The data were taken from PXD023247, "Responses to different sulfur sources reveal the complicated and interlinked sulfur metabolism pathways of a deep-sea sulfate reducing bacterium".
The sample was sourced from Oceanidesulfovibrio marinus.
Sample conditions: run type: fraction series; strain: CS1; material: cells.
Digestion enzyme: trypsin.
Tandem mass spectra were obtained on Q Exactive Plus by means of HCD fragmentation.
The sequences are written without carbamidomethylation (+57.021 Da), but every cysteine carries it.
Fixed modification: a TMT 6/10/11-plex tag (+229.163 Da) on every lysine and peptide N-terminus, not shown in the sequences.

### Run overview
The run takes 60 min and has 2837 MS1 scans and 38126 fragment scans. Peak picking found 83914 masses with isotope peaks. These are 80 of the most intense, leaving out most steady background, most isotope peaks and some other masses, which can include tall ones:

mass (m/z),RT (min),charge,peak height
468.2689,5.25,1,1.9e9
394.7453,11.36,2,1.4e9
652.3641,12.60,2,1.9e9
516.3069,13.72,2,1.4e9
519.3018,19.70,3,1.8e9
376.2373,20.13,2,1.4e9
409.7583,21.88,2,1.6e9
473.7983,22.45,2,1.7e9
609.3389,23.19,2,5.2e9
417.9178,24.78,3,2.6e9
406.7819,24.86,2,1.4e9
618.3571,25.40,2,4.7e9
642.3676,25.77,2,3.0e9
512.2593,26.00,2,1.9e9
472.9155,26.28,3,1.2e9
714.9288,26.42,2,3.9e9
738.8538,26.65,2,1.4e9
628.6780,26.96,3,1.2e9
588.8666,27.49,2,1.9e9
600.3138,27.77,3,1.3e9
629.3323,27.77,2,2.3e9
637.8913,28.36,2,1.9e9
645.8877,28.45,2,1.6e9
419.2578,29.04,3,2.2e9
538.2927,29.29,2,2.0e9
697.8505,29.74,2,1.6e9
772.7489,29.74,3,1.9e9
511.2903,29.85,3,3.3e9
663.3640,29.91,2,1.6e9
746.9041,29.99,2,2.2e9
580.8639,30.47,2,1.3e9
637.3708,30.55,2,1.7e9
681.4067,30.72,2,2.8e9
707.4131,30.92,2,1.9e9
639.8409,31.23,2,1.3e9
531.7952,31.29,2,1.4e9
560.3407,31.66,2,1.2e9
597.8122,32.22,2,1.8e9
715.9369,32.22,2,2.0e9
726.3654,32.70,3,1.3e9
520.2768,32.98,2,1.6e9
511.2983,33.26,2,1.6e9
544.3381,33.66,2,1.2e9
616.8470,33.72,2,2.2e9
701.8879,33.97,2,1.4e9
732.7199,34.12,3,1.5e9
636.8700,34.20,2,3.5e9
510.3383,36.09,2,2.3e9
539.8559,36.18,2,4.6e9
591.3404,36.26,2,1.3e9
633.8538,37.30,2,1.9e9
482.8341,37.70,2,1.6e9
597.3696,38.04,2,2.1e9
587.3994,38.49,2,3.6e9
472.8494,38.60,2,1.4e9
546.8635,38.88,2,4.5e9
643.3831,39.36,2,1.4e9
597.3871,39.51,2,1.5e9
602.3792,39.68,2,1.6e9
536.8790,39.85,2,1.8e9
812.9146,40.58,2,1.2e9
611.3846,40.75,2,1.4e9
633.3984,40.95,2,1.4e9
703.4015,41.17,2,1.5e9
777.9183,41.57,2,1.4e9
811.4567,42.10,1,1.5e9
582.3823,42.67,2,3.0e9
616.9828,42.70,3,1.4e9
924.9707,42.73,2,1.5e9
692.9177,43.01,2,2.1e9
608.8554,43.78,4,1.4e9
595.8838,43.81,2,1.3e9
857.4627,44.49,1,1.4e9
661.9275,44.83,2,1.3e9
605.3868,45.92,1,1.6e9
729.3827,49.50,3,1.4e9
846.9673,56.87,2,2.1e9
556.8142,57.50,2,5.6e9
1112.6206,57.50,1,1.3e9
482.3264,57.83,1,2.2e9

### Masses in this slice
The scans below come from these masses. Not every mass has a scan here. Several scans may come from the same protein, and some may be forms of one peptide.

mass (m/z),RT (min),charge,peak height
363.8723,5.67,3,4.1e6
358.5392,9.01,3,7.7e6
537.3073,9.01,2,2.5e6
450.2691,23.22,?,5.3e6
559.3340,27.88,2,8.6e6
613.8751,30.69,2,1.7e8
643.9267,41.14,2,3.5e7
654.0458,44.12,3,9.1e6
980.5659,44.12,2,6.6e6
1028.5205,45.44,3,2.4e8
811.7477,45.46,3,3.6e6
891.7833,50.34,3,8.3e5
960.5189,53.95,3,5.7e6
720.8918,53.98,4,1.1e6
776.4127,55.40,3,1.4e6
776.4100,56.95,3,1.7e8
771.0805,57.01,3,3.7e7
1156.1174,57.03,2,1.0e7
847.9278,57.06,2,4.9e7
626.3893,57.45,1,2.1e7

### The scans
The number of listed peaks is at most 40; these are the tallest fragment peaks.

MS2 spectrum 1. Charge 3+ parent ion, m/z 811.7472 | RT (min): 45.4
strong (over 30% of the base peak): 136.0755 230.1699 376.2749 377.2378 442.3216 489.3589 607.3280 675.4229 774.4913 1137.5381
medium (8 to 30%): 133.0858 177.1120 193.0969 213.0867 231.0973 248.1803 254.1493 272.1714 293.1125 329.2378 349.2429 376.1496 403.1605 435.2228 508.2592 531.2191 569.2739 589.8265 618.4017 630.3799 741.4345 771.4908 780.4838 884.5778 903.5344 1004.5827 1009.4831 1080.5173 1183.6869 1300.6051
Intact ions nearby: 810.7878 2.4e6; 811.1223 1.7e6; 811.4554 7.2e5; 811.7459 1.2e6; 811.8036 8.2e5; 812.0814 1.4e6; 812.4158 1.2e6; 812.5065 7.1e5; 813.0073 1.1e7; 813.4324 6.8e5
Assignment: no confident match

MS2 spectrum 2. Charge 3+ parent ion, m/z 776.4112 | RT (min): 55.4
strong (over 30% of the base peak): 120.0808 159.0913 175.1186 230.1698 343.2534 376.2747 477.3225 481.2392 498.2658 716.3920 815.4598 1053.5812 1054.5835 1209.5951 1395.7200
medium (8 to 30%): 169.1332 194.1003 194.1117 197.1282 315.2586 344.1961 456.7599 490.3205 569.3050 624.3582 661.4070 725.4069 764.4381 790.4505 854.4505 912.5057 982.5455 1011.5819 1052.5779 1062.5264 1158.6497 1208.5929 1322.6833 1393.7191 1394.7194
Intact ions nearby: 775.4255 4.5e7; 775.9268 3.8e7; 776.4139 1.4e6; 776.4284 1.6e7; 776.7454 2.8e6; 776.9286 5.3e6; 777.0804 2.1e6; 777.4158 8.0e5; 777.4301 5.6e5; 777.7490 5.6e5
Assignment: AWTGAVPVFWEETM(ox)TK [0.99]
Ions assigned:
120.0808	imm. F
159.0913	imm. W
230.1698	intact tag
344.1961	internal-PVF
376.2747	y1
477.3225	y2
624.3582	y3
661.4070	y4-CH4SO
716.3920	b5
725.4069	y4
790.4505	y5-CH4SO
815.4598	b6
854.4505	y5
912.5057	b7
1011.5819	b8
1158.6497	b9

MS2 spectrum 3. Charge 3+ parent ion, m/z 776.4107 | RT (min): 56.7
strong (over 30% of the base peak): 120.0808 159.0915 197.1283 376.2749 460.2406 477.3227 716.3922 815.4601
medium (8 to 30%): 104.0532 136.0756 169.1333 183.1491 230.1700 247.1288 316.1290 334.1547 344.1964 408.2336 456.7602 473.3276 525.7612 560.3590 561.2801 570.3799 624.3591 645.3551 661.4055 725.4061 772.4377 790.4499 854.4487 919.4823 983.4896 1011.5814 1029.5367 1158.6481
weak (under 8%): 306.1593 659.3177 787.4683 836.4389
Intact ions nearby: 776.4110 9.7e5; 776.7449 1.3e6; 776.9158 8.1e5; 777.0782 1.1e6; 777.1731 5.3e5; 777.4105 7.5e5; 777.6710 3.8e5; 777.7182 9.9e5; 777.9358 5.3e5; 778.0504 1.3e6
The same precursor as scan 2. Shared peaks include scan 2's b6, b8, b9, y1, y2, y3, y4 and y5.
Assignment: AWTGAVPVFWEETM(ox)TK [0.99]
Ions assigned:
104.0532	imm. M
120.0808	imm. F
159.0915	imm. W
169.1333	internal-VP-CO
197.1283	internal-VP
230.1700	intact tag
306.1593	internal-FW-CO
316.1290	internal-WE
334.1547	internal-FW
344.1964	internal-PVF
376.2749	y1
477.3227	y2
560.3590	y3-CH4SO
624.3591	y3
645.3551	b4
659.3177	internal-PVFWE
661.4055	y4-CH4SO
716.3922	b5
725.4061	y4
787.4683	a6
790.4499	y5-CH4SO
815.4601	b6
836.4389	y5-H2O
854.4487	y5
983.4896	y6
1011.5814	b8
1158.6481	b9

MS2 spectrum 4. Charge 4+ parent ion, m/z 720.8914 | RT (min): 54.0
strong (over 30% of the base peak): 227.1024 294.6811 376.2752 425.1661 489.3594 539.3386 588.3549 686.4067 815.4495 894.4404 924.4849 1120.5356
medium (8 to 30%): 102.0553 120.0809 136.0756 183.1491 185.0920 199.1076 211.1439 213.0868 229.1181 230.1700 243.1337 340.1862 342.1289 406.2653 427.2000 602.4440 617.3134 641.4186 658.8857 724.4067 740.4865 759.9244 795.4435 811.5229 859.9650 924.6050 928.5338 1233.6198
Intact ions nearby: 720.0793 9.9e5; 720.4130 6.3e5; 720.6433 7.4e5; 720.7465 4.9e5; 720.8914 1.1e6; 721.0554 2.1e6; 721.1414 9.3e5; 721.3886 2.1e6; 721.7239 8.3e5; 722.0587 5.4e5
Assignment: VKEQLMEMAAEELETTPDK picked at isotope +1 [0.90]
Ions assigned:
102.0553	imm. E
230.1700	intact tag
294.6811	y3++
376.2752	y1
588.3549	y3
658.8857	b7++
724.4067	b8++
759.9244	b9++
795.4435	b10++
859.9650	b11++
924.4849	b12++

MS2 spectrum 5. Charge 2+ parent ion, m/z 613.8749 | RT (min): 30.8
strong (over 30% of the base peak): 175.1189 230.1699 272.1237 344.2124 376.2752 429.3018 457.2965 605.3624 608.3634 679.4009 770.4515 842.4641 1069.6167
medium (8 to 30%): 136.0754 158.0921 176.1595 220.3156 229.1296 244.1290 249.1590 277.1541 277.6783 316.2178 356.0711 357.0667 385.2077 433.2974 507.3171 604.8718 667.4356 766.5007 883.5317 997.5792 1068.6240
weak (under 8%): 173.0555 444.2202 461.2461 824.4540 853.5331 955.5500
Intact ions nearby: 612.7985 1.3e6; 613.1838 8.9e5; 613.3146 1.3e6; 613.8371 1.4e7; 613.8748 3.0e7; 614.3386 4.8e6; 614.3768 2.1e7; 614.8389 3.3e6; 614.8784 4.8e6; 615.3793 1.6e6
Assignment: NIPLVSQAR [0.99]
Ions assigned:
158.0921	y1-NH3
175.1189	y1
229.1296	y2-NH3
230.1699	intact tag
316.2178	a1
344.2124	b1
429.3018	a2
444.2202	y4-NH3
457.2965	b2
461.2461	y4
604.8718	prec-H2O++
605.3624	prec-NH3++
667.4356	b4
766.5007	b5
770.4515	y7
853.5331	b6
883.5317	y8

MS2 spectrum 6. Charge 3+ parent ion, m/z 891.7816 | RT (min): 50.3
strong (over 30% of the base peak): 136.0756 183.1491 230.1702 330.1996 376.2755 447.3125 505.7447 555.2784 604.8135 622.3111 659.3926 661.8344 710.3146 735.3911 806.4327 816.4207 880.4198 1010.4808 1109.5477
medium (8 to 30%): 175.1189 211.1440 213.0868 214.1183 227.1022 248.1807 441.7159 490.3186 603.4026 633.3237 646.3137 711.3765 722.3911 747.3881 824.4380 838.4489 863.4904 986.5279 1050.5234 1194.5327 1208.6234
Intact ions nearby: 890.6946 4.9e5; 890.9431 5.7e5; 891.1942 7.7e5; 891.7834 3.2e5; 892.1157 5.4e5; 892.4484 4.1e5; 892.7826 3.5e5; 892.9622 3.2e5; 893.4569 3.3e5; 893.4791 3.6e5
Assignment: LTYDCQVVGGVAMGIGLGTTEM(ox)R [0.90]
Ions assigned:
136.0756	imm. Y
175.1189	y1
214.1183	internal-VGG
230.1702	intact tag
646.3137	y6-CH4SO
710.3146	y6
722.3911	b4
816.4207	y8-CH4SO
880.4198	y8
986.5279	y10-CH4SO
1010.4808	b6
1050.5234	y10
1109.5477	b7
1208.6234	b8

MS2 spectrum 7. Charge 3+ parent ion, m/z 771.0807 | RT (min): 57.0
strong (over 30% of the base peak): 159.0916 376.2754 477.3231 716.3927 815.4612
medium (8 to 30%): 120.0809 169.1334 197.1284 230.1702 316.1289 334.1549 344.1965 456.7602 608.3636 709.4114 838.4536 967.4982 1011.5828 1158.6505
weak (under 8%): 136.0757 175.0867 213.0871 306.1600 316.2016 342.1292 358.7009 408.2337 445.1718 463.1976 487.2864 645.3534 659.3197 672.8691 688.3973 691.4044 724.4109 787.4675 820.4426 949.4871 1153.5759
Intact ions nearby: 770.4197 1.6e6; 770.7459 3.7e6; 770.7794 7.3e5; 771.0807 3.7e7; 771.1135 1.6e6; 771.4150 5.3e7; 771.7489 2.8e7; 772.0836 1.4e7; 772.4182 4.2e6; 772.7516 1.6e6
Against scan 3, the neutral mass is about 15.99 Da lighter. The peaks in common include scan 3's b4, b5, b6, b8, b9, y1 and y2. Shifted by that mass: scan 3's y3 to 608.3636, y4 to 709.4114, y5 to 838.4536, y6 to 967.4982.
Assignment: AWTGAVPVFWEETMTK [0.99]
Ions assigned:
120.0809	imm. F
159.0916	imm. W
169.1334	internal-VP-CO
197.1284	internal-VP
230.1702	intact tag
306.1600	internal-FW-CO
316.1289	internal-WE
334.1549	internal-FW
344.1965	internal-PVF
376.2754	y1
445.1718	internal-WEE
463.1976	internal-FWE
477.3231	y2
487.2864	b2
608.3636	y3
645.3534	b4
659.3197	internal-PVFWE
688.3973	a5
691.4044	y4-H2O
709.4114	y4
716.3927	b5
787.4675	a6
815.4612	b6
820.4426	y5-H2O
838.4536	y5
949.4871	y6-H2O
967.4982	y6
1011.5828	b8
1153.5759	y7
1158.6505	b9

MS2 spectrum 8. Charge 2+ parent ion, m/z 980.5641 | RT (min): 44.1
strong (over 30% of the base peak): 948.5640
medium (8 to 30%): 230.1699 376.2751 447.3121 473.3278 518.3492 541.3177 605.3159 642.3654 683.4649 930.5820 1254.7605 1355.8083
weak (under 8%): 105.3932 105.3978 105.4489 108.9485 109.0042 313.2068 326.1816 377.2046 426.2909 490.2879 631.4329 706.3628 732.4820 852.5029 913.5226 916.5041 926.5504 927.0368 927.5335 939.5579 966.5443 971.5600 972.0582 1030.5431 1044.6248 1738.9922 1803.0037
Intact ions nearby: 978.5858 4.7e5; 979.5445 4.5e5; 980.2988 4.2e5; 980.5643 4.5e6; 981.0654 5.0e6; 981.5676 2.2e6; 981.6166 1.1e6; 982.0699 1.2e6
Assignment: M(ox)LDTPINPTTLAAK [0.99]
Ions assigned:
230.1699	intact tag
376.2751	y1
377.2046	b1
426.2909	b2-CH4SO
447.3121	y2
490.2879	b2
518.3492	y3
541.3177	b3-CH4SO
605.3159	b3
631.4329	y4
642.3654	b4-CH4SO
706.3628	b4
732.4820	y5
852.5029	b6-CH4SO
916.5041	b6
930.5820	y7
948.5640	prec-CH4SO++
966.5443	b7-CH4SO
971.5600	prec-H2O++
972.0582	prec-H2O++ isotope
1030.5431	b7
1044.6248	y8
1254.7605	y10
1355.8083	y11

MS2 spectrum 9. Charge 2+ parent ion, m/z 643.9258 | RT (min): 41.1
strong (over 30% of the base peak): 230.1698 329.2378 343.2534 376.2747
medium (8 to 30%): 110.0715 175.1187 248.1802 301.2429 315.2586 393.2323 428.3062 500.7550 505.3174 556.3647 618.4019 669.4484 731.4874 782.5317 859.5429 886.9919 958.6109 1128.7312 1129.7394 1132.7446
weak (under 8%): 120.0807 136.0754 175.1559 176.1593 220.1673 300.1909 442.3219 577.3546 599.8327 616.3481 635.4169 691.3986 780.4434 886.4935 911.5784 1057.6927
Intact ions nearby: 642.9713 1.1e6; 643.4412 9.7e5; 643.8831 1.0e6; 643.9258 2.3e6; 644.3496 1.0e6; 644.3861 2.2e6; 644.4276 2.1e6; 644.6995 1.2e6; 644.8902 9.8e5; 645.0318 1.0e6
Assignment: LVNLLEK [0.99]
Ions assigned:
230.1698	intact tag
315.2586	a1
343.2534	b1
376.2747	y1
442.3219	b2
505.3174	y2
556.3647	b3
618.4019	y3
635.4169	prec-NH3++
669.4484	b4
731.4874	y4
782.5317	b5
911.5784	b6

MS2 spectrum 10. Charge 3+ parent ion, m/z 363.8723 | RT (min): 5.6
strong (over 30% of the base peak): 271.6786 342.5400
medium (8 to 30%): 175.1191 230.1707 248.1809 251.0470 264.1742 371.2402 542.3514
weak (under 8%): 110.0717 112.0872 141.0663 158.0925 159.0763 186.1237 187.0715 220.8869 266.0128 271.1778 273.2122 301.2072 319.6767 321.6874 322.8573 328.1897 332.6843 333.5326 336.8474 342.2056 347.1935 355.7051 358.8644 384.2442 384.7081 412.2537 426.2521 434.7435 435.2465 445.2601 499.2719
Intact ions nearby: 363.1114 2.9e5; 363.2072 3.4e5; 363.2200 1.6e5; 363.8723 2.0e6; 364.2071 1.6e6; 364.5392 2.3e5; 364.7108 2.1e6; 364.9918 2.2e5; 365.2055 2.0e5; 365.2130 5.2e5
Assignment: AM(ox)DRPVR [0.99]
Ions assigned:
112.0872	imm. R-NH3
158.0925	y1-NH3
175.1191	y1
186.1237	y3++
230.1707	intact tag
264.1742	y4++
273.2122	a1
301.2072	b1
321.6874	y5++
342.5400	prec-CH4SO+++
371.2402	y3
384.2442	b2-CH4SO
499.2719	b3-CH4SO

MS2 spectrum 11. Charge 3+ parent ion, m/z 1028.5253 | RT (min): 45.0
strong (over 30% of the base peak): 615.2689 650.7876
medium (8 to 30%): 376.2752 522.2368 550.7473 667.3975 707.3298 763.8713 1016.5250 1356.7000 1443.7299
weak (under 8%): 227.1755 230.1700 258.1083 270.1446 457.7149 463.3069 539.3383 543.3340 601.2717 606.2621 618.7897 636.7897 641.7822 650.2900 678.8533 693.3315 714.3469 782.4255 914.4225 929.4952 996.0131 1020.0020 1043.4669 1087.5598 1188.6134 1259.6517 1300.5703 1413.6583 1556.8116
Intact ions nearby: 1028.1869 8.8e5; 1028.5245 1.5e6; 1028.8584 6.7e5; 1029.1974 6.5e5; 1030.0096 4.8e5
Assignment: HM(ox)AEAEEGEAILLSPATASFDQYK picked at isotope +1 [0.98]
Ions assigned:
227.1755	internal-IL
230.1700	intact tag
258.1083	internal-GEA
270.1446	internal-PAT
376.2752	y1
457.7149	b6++
522.2368	b7++
539.3383	y2
550.7473	b8++
606.2621	b9-H2O++
615.2689	b9++
641.7822	b10-H2O++
650.7876	b10++
667.3975	y3
678.8533	y10++
707.3298	b11++
714.3469	b4
763.8713	b12++
782.4255	y4
914.4225	b6
929.4952	y5
1016.5250	y6
1043.4669	b7
1087.5598	y7
1188.6134	y8
1259.6517	y9
1300.5703	b10
1356.7000	y10
1413.6583	b11
1443.7299	y11
1556.8116	y12

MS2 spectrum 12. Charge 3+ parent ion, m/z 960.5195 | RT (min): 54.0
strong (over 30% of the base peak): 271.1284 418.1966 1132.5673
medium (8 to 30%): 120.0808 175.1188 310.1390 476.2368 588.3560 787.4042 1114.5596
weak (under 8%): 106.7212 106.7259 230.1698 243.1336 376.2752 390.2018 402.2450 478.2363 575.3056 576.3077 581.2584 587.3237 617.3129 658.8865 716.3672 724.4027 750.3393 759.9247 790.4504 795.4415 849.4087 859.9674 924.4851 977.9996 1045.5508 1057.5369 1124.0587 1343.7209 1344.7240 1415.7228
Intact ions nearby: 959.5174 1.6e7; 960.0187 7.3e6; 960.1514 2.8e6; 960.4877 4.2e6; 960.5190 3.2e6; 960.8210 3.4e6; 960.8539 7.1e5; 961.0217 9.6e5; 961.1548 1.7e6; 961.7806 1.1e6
Assignment: VKEQLMEMAAEELETTPDK [0.90]
Ions assigned:
230.1698	intact tag
376.2752	y1
588.3560	y3
658.8865	b7++
724.4027	b8++
759.9247	b9++
790.4504	y5
795.4415	b10++
859.9674	b11++
924.4851	b12++
1045.5508	b14++

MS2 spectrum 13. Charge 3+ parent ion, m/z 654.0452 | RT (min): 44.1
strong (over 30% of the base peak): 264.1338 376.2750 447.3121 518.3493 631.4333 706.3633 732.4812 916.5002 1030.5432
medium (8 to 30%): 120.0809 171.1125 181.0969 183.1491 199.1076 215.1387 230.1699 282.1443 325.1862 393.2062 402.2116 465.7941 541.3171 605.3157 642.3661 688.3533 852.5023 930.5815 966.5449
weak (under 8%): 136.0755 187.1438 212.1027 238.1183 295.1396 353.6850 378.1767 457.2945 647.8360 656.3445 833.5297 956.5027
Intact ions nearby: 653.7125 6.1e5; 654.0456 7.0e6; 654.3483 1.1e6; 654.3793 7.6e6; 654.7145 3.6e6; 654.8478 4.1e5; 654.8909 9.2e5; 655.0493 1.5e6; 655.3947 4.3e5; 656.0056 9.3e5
Same neutral mass as scan 8, in a different charge state and at about the same time. The peaks in common include that scan's b6, b7, y1, y2, y3, y4, y5 and y7.
Assignment: M(ox)LDTPINPTTLAAK [0.99]
Ions assigned:
171.1125	internal-TP-CO
181.0969	internal-TP-H2O
187.1438	internal-TL-CO
199.1076	internal-TP
212.1027	internal-NP
215.1387	internal-TL
230.1699	intact tag
325.1862	internal-PIN
376.2750	y1
447.3121	y2
465.7941	y7++
518.3493	y3
541.3171	b3-CH4SO
605.3157	b3
631.4333	y4
642.3661	b4-CH4SO
688.3533	b4-H2O
706.3633	b4
732.4812	y5
833.5297	y6
852.5023	b6-CH4SO
916.5002	b6
930.5815	y7
966.5449	b7-CH4SO
1030.5432	b7

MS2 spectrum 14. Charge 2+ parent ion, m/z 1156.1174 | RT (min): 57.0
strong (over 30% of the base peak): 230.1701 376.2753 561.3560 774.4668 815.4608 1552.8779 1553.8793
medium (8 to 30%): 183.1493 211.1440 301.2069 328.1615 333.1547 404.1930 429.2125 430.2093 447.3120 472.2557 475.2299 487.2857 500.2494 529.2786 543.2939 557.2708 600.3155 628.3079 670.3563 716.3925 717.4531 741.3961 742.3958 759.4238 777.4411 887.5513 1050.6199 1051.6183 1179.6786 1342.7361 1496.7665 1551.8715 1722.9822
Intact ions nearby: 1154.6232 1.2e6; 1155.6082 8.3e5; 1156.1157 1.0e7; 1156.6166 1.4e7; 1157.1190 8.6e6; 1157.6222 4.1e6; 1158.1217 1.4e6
The same neutral mass as scan 7, at another charge and at about the same time. The peaks in common include that scan's b2, b5, b6 and y1.
Assignment: AWTGAVPVFWEETMTK [0.90]
Ions assigned:
230.1701	intact tag
301.2069	b1
376.2753	y1
487.2857	b2
716.3925	b5
815.4608	b6
1496.7665	y10

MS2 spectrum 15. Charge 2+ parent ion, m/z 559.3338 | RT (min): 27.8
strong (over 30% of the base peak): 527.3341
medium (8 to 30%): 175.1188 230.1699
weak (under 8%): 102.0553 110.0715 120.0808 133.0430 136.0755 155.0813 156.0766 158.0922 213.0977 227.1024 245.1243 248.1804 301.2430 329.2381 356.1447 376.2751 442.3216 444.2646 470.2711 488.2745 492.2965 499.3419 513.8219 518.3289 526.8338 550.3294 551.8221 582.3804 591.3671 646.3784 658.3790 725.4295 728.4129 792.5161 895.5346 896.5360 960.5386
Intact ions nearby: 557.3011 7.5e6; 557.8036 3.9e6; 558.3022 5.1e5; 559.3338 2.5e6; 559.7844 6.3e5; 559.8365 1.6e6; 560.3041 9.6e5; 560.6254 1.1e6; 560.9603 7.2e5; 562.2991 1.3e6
Assignment: VLGM(ox)PLSR [0.99]
Ions assigned:
158.0922	y1-NH3
175.1188	y1
230.1699	intact tag
245.1243	y2-NH3
301.2430	a1
329.2381	b1
442.3216	b2
499.3419	b3
527.3341	prec-CH4SO++
550.3294	prec-H2O++
582.3804	b4-CH4SO
646.3784	b4
725.4295	y7-CH4SO
792.5161	b6-CH4SO

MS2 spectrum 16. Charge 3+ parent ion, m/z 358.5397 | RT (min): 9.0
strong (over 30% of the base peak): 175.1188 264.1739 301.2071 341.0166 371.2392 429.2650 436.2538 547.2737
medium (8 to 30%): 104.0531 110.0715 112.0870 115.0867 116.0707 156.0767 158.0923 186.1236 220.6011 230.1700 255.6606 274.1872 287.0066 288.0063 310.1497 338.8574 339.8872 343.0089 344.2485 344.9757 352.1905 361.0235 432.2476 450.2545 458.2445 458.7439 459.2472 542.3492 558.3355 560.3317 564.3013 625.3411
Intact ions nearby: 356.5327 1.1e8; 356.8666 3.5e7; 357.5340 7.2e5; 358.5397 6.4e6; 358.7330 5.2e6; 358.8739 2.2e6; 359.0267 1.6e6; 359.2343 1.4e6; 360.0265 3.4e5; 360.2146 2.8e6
Compared with scan 10, this peptide measures about 16.00 Da lighter. Shared peaks include scan 10's b1, y1, y3, y3++ and y4++.
Assignment: AMDRPVR [0.90]
Ions assigned:
104.0531	imm. M
112.0870	imm. R-NH3
158.0923	y1-NH3
175.1188	y1
186.1236	y3++
230.1700	intact tag
255.6606	y4-NH3++
264.1739	y4++
274.1872	y2
301.2071	b1
352.1905	b4++
371.2392	y3
432.2476	b2
450.2545	b6++
547.2737	b3
625.3411	y5-NH3

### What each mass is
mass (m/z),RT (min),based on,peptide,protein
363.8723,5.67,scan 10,AM(ox)DRPVR,murD
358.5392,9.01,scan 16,AMDRPVR,murD
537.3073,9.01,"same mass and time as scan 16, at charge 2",AMDRPVR,murD
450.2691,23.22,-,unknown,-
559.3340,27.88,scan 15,VLGM(ox)PLSR,Xanthine dehydrogenase family protein molybdopterin-binding subunit (A0A6P1ZHZ8)
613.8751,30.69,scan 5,NIPLVSQAR,Xanthine dehydrogenase family protein molybdopterin-binding subunit (A0A6P1ZHZ8)
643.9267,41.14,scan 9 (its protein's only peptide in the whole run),LVNLLEK,Putative glutamine transport system permease protein GlnP (A0A6P1ZCD7) (rests on one peptide)
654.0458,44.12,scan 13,M(ox)LDTPINPTTLAAK,Xanthine dehydrogenase family protein molybdopterin-binding subunit (A0A6P1ZHZ8)
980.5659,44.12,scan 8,M(ox)LDTPINPTTLAAK,Xanthine dehydrogenase family protein molybdopterin-binding subunit (A0A6P1ZHZ8)
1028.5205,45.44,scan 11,HM(ox)AEAEEGEAILLSPATASFDQYK picked at isotope +1,murD
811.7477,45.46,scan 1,unknown,-
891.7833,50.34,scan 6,LTYDCQVVGGVAMGIGLGTTEM(ox)R,Xanthine dehydrogenase family protein molybdopterin-binding subunit (A0A6P1ZHZ8)
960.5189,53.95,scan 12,VKEQLMEMAAEELETTPDK,Xanthine dehydrogenase family protein molybdopterin-binding subunit (A0A6P1ZHZ8)
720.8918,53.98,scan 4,VKEQLMEMAAEELETTPDK picked at isotope +1,Xanthine dehydrogenase family protein molybdopterin-binding subunit (A0A6P1ZHZ8)
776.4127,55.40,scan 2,AWTGAVPVFWEETM(ox)TK,murD
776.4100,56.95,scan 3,AWTGAVPVFWEETM(ox)TK,murD
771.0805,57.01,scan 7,AWTGAVPVFWEETMTK,murD
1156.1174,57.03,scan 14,AWTGAVPVFWEETMTK,murD
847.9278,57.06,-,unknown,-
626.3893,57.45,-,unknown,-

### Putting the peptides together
- Scans 2, 3, 7, 10, 11, 14 and 16: 3 peptides of UDP-N-acetylmuramoylalanine--D-glutamate ligase (murD, A0A6P1ZN46). These scans cover residues 325-331, 370-385 and 390-413 of its 429 residues.
- Scans 4, 5, 6, 8, 12, 13 and 15: 5 peptides of Xanthine dehydrogenase family protein molybdopterin-binding subunit (DQK91_14275, A0A6P1ZHZ8). These scans cover residues 246-253, 408-416, 556-574, 658-680 and 754-767 of its 772 residues.